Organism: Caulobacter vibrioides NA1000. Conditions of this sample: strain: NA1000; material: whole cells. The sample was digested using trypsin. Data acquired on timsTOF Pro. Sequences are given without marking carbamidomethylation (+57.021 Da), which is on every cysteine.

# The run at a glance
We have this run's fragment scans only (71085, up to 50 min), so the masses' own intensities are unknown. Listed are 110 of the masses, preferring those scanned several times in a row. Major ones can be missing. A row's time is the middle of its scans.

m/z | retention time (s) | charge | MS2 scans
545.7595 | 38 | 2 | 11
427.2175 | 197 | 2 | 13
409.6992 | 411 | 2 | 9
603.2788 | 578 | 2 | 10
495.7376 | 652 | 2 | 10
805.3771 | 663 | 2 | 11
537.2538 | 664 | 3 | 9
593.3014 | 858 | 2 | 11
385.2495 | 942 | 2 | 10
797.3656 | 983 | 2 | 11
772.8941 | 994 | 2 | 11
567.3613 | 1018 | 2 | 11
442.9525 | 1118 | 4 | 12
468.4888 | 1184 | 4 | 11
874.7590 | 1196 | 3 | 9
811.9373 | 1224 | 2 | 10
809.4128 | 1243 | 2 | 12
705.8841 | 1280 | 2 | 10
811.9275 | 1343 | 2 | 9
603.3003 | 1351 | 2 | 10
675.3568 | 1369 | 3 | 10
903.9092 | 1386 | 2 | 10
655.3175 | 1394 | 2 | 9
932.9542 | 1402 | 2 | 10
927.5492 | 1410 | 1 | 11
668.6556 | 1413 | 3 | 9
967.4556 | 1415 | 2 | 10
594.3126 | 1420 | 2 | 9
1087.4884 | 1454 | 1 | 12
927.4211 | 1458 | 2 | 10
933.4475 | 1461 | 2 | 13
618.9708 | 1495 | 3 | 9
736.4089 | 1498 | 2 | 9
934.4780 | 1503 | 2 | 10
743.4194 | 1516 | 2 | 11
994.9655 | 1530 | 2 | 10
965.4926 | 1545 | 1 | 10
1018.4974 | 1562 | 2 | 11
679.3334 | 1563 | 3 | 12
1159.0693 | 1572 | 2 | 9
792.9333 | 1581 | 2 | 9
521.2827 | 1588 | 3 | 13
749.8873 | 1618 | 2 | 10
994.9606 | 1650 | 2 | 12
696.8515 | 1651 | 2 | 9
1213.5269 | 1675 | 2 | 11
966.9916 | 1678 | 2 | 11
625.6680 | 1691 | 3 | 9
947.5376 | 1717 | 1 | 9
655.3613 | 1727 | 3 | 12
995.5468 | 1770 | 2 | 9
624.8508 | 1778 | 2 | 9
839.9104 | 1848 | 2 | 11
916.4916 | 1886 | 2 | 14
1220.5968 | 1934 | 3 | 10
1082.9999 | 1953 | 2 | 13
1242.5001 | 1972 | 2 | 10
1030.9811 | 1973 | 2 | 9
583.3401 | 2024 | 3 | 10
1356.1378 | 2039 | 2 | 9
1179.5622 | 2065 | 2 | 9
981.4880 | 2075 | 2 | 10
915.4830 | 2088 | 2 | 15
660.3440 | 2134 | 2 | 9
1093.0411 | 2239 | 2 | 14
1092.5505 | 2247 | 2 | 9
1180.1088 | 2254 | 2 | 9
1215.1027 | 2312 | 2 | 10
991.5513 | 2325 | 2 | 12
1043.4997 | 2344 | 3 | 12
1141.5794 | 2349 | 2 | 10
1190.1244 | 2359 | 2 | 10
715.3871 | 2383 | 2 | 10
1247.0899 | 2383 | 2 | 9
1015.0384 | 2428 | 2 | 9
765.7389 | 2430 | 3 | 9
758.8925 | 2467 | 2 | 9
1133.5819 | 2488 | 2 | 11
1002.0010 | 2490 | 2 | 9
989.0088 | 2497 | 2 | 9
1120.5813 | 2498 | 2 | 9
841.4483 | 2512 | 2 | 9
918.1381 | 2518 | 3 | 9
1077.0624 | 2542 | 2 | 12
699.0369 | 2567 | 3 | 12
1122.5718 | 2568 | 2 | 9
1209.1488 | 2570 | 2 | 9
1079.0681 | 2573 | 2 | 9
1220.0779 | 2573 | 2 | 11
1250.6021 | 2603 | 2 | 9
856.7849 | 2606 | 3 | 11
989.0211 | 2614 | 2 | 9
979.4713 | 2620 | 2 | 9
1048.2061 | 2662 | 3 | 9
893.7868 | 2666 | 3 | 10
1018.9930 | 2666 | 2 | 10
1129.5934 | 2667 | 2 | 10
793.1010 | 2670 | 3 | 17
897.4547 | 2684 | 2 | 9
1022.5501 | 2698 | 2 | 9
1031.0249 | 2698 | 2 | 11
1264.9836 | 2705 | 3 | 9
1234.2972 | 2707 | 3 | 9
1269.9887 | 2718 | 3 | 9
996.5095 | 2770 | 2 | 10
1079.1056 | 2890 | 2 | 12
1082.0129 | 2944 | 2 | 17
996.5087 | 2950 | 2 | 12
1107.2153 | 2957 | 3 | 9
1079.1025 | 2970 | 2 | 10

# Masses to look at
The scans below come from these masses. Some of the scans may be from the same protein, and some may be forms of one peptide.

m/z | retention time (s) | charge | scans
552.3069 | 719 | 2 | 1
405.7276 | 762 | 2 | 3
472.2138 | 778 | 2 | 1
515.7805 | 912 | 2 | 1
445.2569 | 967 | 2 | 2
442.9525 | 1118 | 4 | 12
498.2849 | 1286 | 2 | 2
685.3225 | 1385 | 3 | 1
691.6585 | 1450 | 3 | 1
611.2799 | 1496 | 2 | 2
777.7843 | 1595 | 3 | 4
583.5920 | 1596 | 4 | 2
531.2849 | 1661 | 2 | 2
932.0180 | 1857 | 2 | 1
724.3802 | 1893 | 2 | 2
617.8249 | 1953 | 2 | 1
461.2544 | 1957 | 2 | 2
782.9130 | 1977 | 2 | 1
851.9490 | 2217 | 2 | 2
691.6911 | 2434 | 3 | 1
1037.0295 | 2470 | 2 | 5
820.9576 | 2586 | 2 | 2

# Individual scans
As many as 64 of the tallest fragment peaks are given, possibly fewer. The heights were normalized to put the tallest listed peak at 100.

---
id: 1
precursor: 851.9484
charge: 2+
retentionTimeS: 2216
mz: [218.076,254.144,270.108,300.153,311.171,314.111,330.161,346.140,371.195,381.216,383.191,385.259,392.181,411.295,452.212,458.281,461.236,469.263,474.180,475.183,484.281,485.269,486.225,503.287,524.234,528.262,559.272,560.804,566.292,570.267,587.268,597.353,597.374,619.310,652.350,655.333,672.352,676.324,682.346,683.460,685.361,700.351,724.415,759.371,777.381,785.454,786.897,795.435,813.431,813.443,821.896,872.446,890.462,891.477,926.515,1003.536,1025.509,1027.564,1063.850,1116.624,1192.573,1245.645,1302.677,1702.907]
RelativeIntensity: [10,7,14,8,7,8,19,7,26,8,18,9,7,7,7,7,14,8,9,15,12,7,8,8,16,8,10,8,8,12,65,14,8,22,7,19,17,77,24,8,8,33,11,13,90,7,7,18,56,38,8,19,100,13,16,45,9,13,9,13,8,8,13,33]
Rank 1: SEIAGELILTGGTDAQK [very high, 99%]
Peak identities:
300.15 internal-GEL
330.16 b(3)
383.19 b(4)-H2O
461.24 y(4)
559.27 a(6)
587.27 b(6)
619.31 y(6)
672.35 a(7)
676.32 y(7)
682.35 b(7)-H2O
700.35 b(7)
759.37 y(8)-H2O
777.38 y(8)
795.44 b(8)-H2O
813.43 b(8)
872.45 y(9)-H2O
890.46 y(9)
926.52 b(9)
1003.54 y(10)
1027.56 b(10)
1116.62 y(11)
1245.65 y(12)
1302.68 y(13)

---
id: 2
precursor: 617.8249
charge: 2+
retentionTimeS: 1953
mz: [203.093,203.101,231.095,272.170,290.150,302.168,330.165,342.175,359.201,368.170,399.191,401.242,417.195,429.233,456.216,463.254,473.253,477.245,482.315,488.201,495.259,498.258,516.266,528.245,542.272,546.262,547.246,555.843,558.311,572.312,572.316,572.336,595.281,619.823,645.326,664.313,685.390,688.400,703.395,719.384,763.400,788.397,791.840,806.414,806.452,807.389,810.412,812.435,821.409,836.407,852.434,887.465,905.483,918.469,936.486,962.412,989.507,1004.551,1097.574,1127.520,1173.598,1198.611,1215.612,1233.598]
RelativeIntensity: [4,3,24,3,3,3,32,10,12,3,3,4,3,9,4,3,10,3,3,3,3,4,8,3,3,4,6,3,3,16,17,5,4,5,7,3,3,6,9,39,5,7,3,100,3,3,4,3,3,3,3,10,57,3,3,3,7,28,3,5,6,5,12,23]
Rank 1: TEVVSFVNPSR [very high, 99%]
Peak identities:
203.10 a(2)
231.10 b(2)
302.17 a(3)
330.17 b(3)
342.18 y(3)-NH3
359.20 y(3)
429.23 b(4)
456.22 y(4)-NH3
473.25 y(4)
498.26 b(5)-H2O
516.27 b(5)
572.32 y(5)
645.33 b(6)-H2O
719.38 y(6)
788.40 y(7)-H2O
806.41 y(7)
887.47 y(8)-H2O
905.48 y(8)
1004.55 y(9)

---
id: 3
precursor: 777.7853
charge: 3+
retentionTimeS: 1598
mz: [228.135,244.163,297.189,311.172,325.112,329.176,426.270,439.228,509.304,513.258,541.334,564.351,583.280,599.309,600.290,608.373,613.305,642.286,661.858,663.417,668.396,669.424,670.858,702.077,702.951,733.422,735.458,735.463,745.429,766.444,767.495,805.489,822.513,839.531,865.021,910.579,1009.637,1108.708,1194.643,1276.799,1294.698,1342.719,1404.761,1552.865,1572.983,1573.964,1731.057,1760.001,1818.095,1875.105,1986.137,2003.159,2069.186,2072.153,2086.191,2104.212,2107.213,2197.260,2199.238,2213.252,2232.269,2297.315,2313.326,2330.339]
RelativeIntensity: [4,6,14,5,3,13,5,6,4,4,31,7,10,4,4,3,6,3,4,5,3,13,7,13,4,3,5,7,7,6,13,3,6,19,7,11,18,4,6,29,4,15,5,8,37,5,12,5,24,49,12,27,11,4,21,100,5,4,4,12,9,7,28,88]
Rank 1: VQTQGSSAPAKPAVVAAVKPVTPK [very high, 99%]
Peak identities:
228.14 b(2)
244.16 y(2)
297.19 internal-PAK
311.17 b(3)-H2O
426.27 y(4)-H2O
439.23 b(4)-H2O
509.30 internal-PAVVAA
541.33 y(5)
564.35 internal-PAKPAV
583.28 b(6)-H2O
661.86 b(14)^2
668.40 y(21)^3
669.42 y(6)
702.08 y(22)^3
702.95 y(14)^2
822.51 y(17)^2
839.53 y(8)
910.58 y(9)
1009.64 y(10)
1108.71 y(11)
1276.80 y(13)
1404.76 b(15)-NH3
1572.98 y(16)
1731.06 y(18)
1818.10 y(19)
1875.11 y(20)
1986.14 y(21)-NH3
2003.16 y(21)
2086.19 y(22)-H2O
2104.21 y(22)
2232.27 y(23)

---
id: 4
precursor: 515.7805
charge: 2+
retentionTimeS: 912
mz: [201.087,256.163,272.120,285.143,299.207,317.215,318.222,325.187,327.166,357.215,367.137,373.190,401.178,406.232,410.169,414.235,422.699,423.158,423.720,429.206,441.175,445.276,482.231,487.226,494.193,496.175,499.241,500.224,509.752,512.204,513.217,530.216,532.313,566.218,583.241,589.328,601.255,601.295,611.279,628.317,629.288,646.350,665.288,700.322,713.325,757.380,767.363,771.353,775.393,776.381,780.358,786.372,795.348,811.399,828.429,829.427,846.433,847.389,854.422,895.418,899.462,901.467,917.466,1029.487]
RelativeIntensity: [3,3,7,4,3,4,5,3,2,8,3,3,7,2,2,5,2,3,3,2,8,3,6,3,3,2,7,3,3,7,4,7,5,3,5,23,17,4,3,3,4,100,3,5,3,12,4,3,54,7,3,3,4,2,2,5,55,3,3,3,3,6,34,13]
Rank 1: LAAEGGSQAVK [very high, 99%]
Peak identities:
201.09 internal-AE
256.16 b(3)
299.21 y(3)-H2O
317.22 y(3)
423.72 y(9)^2
445.28 y(4)
499.24 b(6)
532.31 y(5)
589.33 y(6)
646.35 y(7)
757.38 y(8)-H2O
767.36 b(9)-H2O
775.39 y(8)
828.43 y(9)-H2O
846.43 y(9)
899.46 y(10)-H2O
917.47 y(10)

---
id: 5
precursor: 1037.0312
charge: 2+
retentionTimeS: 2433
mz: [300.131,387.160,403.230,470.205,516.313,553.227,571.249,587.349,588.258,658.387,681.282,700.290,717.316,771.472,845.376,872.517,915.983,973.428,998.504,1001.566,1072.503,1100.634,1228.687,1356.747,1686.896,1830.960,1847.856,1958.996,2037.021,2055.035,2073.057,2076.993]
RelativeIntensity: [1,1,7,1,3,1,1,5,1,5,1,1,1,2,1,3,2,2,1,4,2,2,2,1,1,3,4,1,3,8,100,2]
Rank 1: NQGSTTQQQVETLAAIVER [very high, 99%]
Peak identities:
300.13 b(3)
387.16 b(4)
403.23 y(3)
470.21 b(5)-H2O
516.31 y(4)
571.25 b(6)-H2O
587.35 y(5)
658.39 y(6)
700.29 b(7)-NH3
717.32 b(7)
771.47 y(7)
845.38 b(8)
872.52 y(8)
915.98 y(17)^2
973.43 b(9)
1001.57 y(9)
1072.50 b(10)
1100.63 y(10)
1228.69 y(11)
1356.75 y(12)
1686.90 y(15)
1830.96 y(17)
1959.00 y(18)
2073.06 precursor

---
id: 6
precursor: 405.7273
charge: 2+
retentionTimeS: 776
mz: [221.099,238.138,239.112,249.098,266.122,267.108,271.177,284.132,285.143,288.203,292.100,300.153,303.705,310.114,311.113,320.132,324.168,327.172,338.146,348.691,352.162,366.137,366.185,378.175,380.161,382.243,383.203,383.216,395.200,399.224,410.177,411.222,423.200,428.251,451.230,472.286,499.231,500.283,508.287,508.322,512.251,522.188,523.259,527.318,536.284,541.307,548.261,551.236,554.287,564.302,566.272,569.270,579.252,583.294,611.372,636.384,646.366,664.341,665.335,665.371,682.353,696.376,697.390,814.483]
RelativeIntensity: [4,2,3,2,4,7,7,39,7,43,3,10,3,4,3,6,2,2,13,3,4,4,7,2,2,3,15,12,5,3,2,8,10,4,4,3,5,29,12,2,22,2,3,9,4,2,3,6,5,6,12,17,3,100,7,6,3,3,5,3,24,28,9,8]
Rank 1: KLADVHQ [high, 85%]
Peak identities:
267.11 y(2)-NH3
284.13 y(2)
285.14 y(5)^2
352.16 internal-DVH
383.20 y(3)
399.22 internal-LADV
411.22 b(4)-NH3
423.20 internal-ADVH
428.25 b(4)
527.32 b(5)
569.27 y(5)
646.37 b(6)-H2O
664.34 y(6)-H2O
665.34 y(6)-NH3
682.35 y(6)

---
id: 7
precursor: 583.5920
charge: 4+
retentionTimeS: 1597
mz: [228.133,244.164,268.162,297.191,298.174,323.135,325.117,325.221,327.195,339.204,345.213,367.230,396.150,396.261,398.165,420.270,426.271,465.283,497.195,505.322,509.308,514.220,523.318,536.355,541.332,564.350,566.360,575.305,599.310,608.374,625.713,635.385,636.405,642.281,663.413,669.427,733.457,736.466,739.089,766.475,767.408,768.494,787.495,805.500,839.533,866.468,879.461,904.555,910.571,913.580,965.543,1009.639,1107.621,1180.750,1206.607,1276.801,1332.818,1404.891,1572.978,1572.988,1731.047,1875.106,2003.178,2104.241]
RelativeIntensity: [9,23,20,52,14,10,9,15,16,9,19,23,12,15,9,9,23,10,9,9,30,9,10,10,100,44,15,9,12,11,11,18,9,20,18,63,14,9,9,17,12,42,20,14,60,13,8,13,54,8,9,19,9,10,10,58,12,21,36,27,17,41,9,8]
Same neutral mass as scan 3, at another charge and at about the same time. The peaks in common include that scan's y(8), y(9), y(10), y(13), y(16), y(18), y(20) and y(21).
Rank 1: VQTQGSSAPAKPAVVAAVKPVTPK [very high, 99%]
Peak identities:
228.13 b(2)
244.16 y(2)
297.19 internal-PAK
298.17 internal-PVT
325.22 internal-VKP
345.21 y(3)
396.26 internal-KPAV
420.27 y(8)^2
426.27 y(13)^3
465.28 internal-PAKPA
505.32 y(10)^2
509.31 internal-PAVVAA
523.32 y(5)-H2O
541.33 y(5)
564.35 internal-PAKPAV
625.71 y(20)^3
669.43 y(6)
768.49 y(7)
839.53 y(8)
910.57 y(9)
1009.64 y(10)
1107.62 y(23)-H2O^2
1206.61 b(13)-NH3
1276.80 y(13)
1404.89 y(14)
1572.99 y(16)
1731.05 y(18)
1875.11 y(20)
2003.18 y(21)

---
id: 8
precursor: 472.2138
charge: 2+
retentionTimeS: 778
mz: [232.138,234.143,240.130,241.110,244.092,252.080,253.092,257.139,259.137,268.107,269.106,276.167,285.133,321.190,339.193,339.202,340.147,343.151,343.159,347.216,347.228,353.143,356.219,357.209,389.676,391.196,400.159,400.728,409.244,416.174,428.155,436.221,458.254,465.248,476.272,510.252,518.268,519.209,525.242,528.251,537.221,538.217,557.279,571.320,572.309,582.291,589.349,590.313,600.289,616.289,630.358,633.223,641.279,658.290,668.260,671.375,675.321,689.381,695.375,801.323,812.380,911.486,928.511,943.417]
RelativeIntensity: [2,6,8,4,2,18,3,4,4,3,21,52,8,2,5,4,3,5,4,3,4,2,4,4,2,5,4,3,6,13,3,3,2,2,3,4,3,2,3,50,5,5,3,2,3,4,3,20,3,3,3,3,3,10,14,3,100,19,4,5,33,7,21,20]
Rank 1: MHFHDTR [very high, 99%]
Peak identities:
241.11 a(2)
253.09 internal-HD
257.14 internal-HF-CO
259.14 y(2)-NH3
269.11 b(2)
276.17 y(2)
285.13 internal-HF
391.20 y(3)
400.16 internal-FHD
416.17 b(3)
528.25 y(4)
537.22 internal-HFHD
658.29 y(5)-NH3
668.26 b(5)
675.32 y(5)
812.38 y(6)
943.42 precursor

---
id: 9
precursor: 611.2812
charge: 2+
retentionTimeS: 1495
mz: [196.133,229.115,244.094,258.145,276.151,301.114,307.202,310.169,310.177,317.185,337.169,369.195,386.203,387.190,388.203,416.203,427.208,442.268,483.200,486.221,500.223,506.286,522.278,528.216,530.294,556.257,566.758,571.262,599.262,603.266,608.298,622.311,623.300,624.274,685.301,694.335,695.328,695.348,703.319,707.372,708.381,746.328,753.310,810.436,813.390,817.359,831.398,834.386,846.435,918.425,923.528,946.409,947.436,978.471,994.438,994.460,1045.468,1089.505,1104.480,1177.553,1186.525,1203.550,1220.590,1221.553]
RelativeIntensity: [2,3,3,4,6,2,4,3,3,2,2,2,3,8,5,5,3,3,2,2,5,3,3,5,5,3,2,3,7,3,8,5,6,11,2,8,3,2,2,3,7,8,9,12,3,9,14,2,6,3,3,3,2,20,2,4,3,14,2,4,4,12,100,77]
Rank 1: DQFHAFAEEK [very high, 99%]
Peak identities:
244.09 b(2)
258.15 y(2)-H2O
276.15 y(2)
387.19 y(3)-H2O
416.20 y(7)^2
427.21 internal-HAFA
500.22 a(4)
528.22 b(4)
571.26 a(5)
599.26 b(5)
623.30 y(5)
694.34 y(6)
746.33 b(6)
813.39 y(7)-H2O
817.36 b(7)
831.40 y(7)
946.41 b(8)
978.47 y(8)
1089.51 y(9)-NH3
1221.55 precursor

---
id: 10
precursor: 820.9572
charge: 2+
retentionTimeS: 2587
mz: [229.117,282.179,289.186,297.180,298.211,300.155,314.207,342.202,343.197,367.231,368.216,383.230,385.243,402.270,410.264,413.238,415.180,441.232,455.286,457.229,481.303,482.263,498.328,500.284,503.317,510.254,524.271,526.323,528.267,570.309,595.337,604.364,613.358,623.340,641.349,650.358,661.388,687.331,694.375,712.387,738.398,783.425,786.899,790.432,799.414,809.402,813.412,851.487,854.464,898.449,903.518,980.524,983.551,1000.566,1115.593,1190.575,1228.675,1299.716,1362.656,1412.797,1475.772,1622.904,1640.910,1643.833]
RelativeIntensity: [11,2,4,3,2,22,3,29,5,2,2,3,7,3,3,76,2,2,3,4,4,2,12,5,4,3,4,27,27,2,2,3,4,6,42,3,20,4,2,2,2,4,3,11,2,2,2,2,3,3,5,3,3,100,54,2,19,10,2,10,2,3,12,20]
Rank 1: IDIALDPLEGTTLAAK [very high, 99%]
Peak identities:
229.12 b(2)
289.19 y(3)
298.21 internal-IAL
300.16 internal-DIA
314.21 a(3)
342.20 b(3)
385.24 y(4)-NH3
402.27 y(4)
413.24 b(4)
498.33 a(5)
503.32 y(5)
526.32 b(5)
604.36 y(6)
613.36 a(6)
623.34 b(6)-H2O
641.35 b(6)
650.36 y(13)^2
661.39 y(7)
738.40 b(7)
790.43 y(8)
851.49 b(8)
903.52 y(9)
980.52 b(9)
1000.57 y(10)
1115.59 y(11)
1228.68 y(12)
1299.72 y(13)
1412.80 y(14)
1640.91 precursor

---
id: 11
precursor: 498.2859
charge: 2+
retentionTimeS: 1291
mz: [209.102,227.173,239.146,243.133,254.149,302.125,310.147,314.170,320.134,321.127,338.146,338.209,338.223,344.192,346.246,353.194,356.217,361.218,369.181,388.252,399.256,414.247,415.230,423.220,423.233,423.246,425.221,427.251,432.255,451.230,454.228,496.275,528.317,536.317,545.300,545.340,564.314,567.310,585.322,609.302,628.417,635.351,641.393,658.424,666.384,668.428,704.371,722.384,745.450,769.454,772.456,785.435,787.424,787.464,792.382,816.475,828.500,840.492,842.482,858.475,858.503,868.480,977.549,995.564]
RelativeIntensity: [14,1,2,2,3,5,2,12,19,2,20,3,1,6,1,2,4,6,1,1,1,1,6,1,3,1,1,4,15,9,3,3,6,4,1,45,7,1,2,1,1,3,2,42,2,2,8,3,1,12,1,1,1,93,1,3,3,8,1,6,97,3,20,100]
Rank 1: HAEIIASVR [very high, 99%]
Peak identities:
209.10 b(2)
243.13 internal-EI
310.15 a(3)
314.17 internal-AEI
320.13 b(3)-H2O
338.15 b(3)
338.21 internal-EII-H2O
344.19 y(3)-NH3
356.22 internal-EII
361.22 y(3)
414.25 y(4)-H2O
415.23 y(4)-NH3
423.23 a(4)
427.25 internal-AEII
432.26 y(4)
451.23 b(4)
528.32 y(5)-NH3
536.32 a(5)
545.34 y(5)
564.31 b(5)
635.35 b(6)
641.39 y(6)-NH3
658.42 y(6)
704.37 b(7)-H2O
722.38 b(7)
769.45 y(7)-H2O
787.46 y(7)
840.49 y(8)-H2O
858.50 y(8)
995.56 precursor

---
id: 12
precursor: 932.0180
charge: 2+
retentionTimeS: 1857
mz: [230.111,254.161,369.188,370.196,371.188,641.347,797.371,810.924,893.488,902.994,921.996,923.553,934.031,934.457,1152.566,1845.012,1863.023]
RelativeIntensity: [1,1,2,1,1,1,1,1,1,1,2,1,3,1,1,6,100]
Rank 1: RPDGTLVTAMRPIPNPK [low, 60%]
Peak identities:
254.16 b(2)
369.19 b(3)
893.49 b(9)-H2O
1863.02 precursor

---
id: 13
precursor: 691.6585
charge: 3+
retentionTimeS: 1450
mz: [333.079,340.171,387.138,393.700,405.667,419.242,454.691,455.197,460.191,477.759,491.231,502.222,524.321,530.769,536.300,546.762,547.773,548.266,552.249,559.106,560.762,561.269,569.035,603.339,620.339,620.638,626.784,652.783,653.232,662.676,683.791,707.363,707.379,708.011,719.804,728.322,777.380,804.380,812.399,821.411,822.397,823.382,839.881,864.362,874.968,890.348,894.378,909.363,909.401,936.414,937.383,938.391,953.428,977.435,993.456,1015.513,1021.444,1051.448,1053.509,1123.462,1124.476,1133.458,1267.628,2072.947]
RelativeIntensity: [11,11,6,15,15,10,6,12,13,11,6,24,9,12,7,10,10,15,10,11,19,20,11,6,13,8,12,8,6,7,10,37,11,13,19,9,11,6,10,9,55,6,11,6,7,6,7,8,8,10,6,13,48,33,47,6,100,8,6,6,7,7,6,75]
Rank 1: DGCVHTHTLVMN(+0.98)SSTGTVR [high, 90%]
Peak identities:
454.69 b(8)^2
502.22 b(9)-H2O^2
560.76 b(10)^2
561.27 b(10)^2 M+1
620.34 y(6)
683.79 b(12)^2
707.36 y(7)
804.38 y(8)-H2O
812.40 y(15)-H2O^2
821.41 y(15)^2
822.40 y(8)
890.35 b(8)-H2O
936.41 y(9)-NH3
953.43 y(9)
993.46 a(9)
1021.44 b(9)
2072.95 precursor

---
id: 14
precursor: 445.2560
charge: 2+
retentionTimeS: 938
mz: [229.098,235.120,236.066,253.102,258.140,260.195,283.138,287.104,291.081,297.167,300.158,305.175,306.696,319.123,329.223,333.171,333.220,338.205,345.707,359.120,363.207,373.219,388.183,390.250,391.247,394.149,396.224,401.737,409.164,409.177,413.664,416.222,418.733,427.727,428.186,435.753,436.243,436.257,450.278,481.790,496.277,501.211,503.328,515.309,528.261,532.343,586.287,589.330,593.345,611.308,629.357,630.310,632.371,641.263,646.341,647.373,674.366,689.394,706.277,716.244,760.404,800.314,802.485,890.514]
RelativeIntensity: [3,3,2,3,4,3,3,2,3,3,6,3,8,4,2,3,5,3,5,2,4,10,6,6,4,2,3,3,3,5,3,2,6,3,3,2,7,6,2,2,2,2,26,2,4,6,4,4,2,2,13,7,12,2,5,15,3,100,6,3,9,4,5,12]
Rank 1: SLGEISKR [high, 95%]
Peak identities:
258.14 b(3)
373.22 y(3)-NH3
390.25 y(3)
401.74 y(7)^2
436.26 precursor-H2O^2
503.33 y(4)
632.37 y(5)
689.39 y(6)
802.49 y(7)

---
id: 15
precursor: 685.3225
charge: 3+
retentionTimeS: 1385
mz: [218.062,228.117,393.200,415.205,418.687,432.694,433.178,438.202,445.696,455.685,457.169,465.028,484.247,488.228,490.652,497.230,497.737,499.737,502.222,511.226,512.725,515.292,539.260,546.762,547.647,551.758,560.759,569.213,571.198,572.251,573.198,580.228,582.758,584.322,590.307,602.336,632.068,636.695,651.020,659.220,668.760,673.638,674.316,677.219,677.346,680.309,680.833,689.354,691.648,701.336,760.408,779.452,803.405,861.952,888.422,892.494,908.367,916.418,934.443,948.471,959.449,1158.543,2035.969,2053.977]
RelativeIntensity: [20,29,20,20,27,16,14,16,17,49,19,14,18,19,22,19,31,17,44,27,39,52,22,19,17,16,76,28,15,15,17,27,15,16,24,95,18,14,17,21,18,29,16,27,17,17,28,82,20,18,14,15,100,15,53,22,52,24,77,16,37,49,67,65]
Rank 1: DGCVHTHTLVMNSSTGT(-18.01)VR [very low, 20%]; else DGCVHTHTLVMNSST(-18.01)GTVR [very low, 20%]
Peak identities (first sequence):
393.20 y(8)-H2O^2
502.22 b(9)-H2O^2
511.23 b(9)^2
515.29 y(5)
551.76 b(10)-H2O^2
560.76 b(10)^2
569.21 b(5)
584.32 y(6)-H2O
602.34 y(6)
689.35 y(7)
803.41 y(8)
908.37 b(8)
916.42 y(9)-H2O
934.44 y(9)

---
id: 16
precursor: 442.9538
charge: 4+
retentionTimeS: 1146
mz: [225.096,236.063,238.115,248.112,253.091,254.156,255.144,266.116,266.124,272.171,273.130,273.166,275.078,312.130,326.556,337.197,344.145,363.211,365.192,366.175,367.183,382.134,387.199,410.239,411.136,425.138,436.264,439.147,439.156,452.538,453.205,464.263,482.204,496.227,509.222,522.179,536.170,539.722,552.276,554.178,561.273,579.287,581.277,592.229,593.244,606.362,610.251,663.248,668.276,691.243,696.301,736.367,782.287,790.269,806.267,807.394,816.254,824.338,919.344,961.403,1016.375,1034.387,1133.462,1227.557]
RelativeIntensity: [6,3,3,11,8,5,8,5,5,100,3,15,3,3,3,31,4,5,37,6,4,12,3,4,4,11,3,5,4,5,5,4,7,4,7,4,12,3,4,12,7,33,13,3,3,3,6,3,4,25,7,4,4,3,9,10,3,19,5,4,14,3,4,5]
Rank 1: HAGVVDLDHEDGHDPR [very high, 99%]
Peak identities:
225.10 internal-DH-CO
248.11 b(3)-H2O
253.09 internal-DH
255.14 y(2)-NH3
266.12 b(3)
272.17 y(2)
337.20 a(4)
344.15 internal-DLD
365.19 b(4)
366.18 internal-LDH
382.13 internal-DHE
387.20 y(3)
425.14 internal-DGHD
436.26 a(5)
439.16 internal-HEDG
464.26 b(5)
561.27 b(6)-H2O
579.29 b(6)
581.28 y(5)
696.30 y(6)
807.39 b(8)

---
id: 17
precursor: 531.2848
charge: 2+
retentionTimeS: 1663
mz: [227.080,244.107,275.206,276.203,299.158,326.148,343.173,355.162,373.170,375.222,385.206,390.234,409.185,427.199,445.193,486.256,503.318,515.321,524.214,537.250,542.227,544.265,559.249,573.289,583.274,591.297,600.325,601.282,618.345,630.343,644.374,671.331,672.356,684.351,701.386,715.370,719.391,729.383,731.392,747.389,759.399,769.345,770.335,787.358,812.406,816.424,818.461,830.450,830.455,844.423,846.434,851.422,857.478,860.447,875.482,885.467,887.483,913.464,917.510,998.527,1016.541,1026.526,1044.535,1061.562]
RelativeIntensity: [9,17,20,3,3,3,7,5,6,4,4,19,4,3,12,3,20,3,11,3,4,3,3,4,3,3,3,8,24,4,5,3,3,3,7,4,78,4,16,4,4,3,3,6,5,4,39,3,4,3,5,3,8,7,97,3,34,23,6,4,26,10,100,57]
Rank 1: WGVTDLDKK [very high, 99%]
Peak identities:
244.11 b(2)
275.21 y(2)
343.17 b(3)
373.17 internal-GVTD
390.23 y(3)
445.19 internal-TDLD
503.32 y(4)
559.25 b(5)
618.35 y(5)
701.39 y(6)-H2O
719.39 y(6)
769.35 b(7)-H2O
787.36 b(7)
818.46 y(7)
857.48 y(8)-H2O
875.48 y(8)
1061.56 precursor

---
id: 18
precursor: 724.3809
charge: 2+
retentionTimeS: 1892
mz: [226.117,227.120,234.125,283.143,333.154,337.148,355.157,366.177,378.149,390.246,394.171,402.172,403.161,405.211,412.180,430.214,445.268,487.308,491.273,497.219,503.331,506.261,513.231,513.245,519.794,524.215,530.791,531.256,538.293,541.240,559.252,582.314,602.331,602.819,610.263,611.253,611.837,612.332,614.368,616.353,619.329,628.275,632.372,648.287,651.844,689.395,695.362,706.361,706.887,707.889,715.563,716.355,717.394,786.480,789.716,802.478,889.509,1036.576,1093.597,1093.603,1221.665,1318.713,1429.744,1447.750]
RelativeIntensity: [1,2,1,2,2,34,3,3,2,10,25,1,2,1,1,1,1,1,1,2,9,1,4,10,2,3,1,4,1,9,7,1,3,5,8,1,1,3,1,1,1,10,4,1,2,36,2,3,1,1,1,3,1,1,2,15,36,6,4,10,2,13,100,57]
Against scan 14, the neutral mass is about 558.25 Da heavier. Shared peaks include scan 14's y(3), y(4), y(5), y(6) and y(7).
Rank 1: EPQGFSLGEISKR [very high, 99%]
Peak identities:
226.12 internal-PQ
333.15 internal-QGF
337.15 b(3)-H2O
355.16 b(3)
390.25 y(3)
394.17 b(4)-H2O
405.21 internal-GFSL
412.18 b(4)
503.33 y(4)
531.26 a(5)
538.29 y(10)-H2O^2
541.24 b(5)-H2O
559.25 b(5)
602.33 y(11)-H2O^2
602.82 y(11)-NH3^2
614.37 y(5)-H2O
628.28 b(6)-H2O
632.37 y(5)
689.40 y(6)
802.48 y(7)
889.51 y(8)
1036.58 y(9)
1093.60 y(10)
1221.67 y(11)
1318.71 y(12)
1447.75 precursor

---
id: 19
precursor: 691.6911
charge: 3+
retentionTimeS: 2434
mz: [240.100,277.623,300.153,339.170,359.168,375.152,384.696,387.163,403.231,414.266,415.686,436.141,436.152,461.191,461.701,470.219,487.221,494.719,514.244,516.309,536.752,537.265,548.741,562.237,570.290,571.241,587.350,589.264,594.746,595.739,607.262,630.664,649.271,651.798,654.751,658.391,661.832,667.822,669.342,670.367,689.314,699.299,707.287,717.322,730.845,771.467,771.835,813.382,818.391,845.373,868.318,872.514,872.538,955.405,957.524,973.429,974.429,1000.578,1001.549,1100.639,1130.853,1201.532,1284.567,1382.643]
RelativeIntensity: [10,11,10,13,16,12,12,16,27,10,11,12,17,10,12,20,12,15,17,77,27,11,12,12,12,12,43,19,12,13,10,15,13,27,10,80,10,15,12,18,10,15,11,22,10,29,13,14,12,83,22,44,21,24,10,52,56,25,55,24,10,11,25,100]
Same neutral mass as scan 5, at another charge and at about the same time. Recurring here: that scan's y(3), y(4), y(5), y(6), y(7), y(8), y(9) and y(10).
Rank 1: NQGSTTQQQVETLAAIVER [very high, 99%]
Peak identities:
359.17 a(4)
387.16 b(4)
403.23 y(3)
516.31 y(4)
571.24 b(6)-H2O
587.35 y(5)
589.26 b(6)
658.39 y(6)
670.37 y(12)-NH3^2
699.30 b(7)-H2O
717.32 b(7)
771.47 y(7)
845.37 b(8)
872.51 y(8)
955.41 b(9)-H2O
973.43 b(9)
974.43 b(9) M+1
1001.55 y(9)
1100.64 y(10)
1201.53 b(11)
1284.57 b(12)-H2O

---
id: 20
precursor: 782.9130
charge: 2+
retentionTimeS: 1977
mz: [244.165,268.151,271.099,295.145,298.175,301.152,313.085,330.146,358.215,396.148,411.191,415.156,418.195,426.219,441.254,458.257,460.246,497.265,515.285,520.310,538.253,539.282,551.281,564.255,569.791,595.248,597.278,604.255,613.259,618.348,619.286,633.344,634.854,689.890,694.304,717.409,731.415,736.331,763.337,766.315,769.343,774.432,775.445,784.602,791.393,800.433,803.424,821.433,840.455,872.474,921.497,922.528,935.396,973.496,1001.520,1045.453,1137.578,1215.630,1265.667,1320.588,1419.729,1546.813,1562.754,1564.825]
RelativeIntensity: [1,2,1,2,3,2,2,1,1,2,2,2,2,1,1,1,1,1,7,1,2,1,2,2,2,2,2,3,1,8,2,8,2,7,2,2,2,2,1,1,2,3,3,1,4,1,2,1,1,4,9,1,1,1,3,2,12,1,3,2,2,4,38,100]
Rank 1: GELKSEFGVELTGAK [very high, 99%]
Peak identities:
358.22 y(4)-H2O
497.27 b(5)-H2O
515.29 b(5)
618.35 y(6)
633.34 y(12)^2
689.89 y(13)^2
717.41 y(7)
774.43 y(8)
791.39 b(7)
921.50 y(9)
1137.58 y(11)
1265.67 y(12)
1564.83 precursor

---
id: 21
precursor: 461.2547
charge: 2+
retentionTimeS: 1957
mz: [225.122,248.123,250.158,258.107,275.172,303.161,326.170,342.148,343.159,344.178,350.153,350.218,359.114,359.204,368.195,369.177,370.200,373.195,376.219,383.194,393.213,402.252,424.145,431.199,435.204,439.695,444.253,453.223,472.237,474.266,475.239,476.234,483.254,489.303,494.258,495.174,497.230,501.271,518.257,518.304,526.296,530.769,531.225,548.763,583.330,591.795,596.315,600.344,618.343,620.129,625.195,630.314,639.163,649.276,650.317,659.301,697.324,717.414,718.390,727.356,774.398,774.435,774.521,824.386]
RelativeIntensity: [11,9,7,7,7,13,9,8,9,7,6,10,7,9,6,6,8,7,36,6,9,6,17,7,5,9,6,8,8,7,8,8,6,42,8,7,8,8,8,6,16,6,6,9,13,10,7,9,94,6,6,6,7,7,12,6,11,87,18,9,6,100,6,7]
Relative to scan 20, the neutral mass is about 643.32 Da lighter. The peaks in common include that scan's y(6), y(7) and y(8).
Rank 1: FGVELTGAK [very high, 99%]
Peak identities:
275.17 y(3)
376.22 y(4)
489.30 y(5)
618.34 y(6)
717.41 y(7)
774.44 y(8)

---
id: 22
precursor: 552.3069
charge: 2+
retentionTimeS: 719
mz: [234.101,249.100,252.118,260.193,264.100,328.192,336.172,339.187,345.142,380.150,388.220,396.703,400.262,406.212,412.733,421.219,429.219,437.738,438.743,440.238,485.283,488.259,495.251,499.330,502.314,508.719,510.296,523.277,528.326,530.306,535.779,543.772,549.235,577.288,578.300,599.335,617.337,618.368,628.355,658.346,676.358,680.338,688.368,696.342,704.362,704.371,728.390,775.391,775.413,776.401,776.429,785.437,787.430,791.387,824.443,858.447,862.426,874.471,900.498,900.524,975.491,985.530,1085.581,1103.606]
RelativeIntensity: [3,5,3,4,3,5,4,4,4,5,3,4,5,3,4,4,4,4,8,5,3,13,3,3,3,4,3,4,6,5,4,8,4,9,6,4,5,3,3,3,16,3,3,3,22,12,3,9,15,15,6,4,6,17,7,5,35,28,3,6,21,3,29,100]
Compared with scan 6, the neutral mass is about 293.16 Da heavier. Shifted by that mass: that scan's y(2) to 577.29 (y(4) here), y(3) to 676.36 (y(5) here), y(5) to 862.43 (y(7) here).
Rank 1: KLADVHQHR [very high, 99%]
Peak identities:
440.24 y(3)
488.26 y(8)^2
510.30 b(5)-NH3
577.29 y(4)
676.36 y(5)
775.41 b(7)-NH3
791.39 y(6)
862.43 y(7)
1103.61 precursor

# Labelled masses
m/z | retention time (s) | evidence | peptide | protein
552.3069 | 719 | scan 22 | KLADVHQHR | Acyl-CoA dehydrogenase (A0A0H3CAZ0)
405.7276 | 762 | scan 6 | KLADVHQ | Acyl-CoA dehydrogenase (A0A0H3CAZ0)
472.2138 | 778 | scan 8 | MHFHDTR | Hydroxymethylglutaryl-CoA lyase (A0A0H3C5J6)
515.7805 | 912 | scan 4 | LAAEGGSQAVK | Acyl-CoA dehydrogenase (A0A0H3CAZ0)
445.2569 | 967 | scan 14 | SLGEISKR | stpX
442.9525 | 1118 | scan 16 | HAGVVDLDHEDGHDPR | 2'-deoxycytidine 5'-triphosphate deaminase (A0A0H3C8S3)
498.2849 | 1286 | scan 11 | HAEIIASVR | glpX
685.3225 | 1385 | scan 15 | DGCVHTHTLVMNSSTGT(-18.01)VR (only a guess) | glpX, if the peptide is right
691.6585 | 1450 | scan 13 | DGCVHTHTLVMN(+0.98)SSTGTVR | glpX
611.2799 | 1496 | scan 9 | DQFHAFAEEK | Acyl-CoA dehydrogenase (A0A0H3CAZ0)
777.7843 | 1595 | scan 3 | VQTQGSSAPAKPAVVAAVKPVTPK | stpX
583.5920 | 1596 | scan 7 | VQTQGSSAPAKPAVVAAVKPVTPK | stpX
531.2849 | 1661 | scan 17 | WGVTDLDKK | glpX
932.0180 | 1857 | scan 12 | RPDGTLVTAMRPIPNPK (uncertain) | stpX, if the peptide is right
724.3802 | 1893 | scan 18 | EPQGFSLGEISKR | stpX
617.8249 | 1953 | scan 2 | TEVVSFVNPSR | Hydroxymethylglutaryl-CoA lyase (A0A0H3C5J6)
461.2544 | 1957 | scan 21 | FGVELTGAK | stpX
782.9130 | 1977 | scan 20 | GELKSEFGVELTGAK | stpX
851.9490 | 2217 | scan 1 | SEIAGELILTGGTDAQK | Acyl-CoA dehydrogenase (A0A0H3CAZ0)
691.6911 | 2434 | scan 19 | NQGSTTQQQVETLAAIVER | Hydroxymethylglutaryl-CoA lyase (A0A0H3C5J6)
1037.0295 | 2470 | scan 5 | NQGSTTQQQVETLAAIVER | Hydroxymethylglutaryl-CoA lyase (A0A0H3C5J6)
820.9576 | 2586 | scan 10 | IDIALDPLEGTTLAAK | glpX

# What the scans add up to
- Scans 1, 4, 6, 9 and 22: 5 peptides of Acyl-CoA dehydrogenase (CCNA_03184, A0A0H3CAZ0). These scans cover residues 54-62, 146-156, 186-195 and 263-279 of its 564 residues.
- Scans 2, 5, 8 and 19: 3 peptides of Hydroxymethylglutaryl-CoA lyase (CCNA_00500, A0A0H3C5J6). These scans cover residues 43-53, 110-128 and 205-211 of its 299 residues.
- Scans 3, 7, 14, 18, 20 and 21: 5 peptides of Stalk-specific protein X (stpX, A0A0H3C927). These scans cover residues 133-156 and 303-330 of its 642 residues. Scan 12 may belong here too.
- Scans 10, 11, 13 and 17: 4 peptides of Fructose-1,6-bisphosphatase (glpX, A0A0H3C840). These scans cover residues 85-100, 173-181, 252-260 and 291-309 of its 317 residues. Scan 15 may belong here too.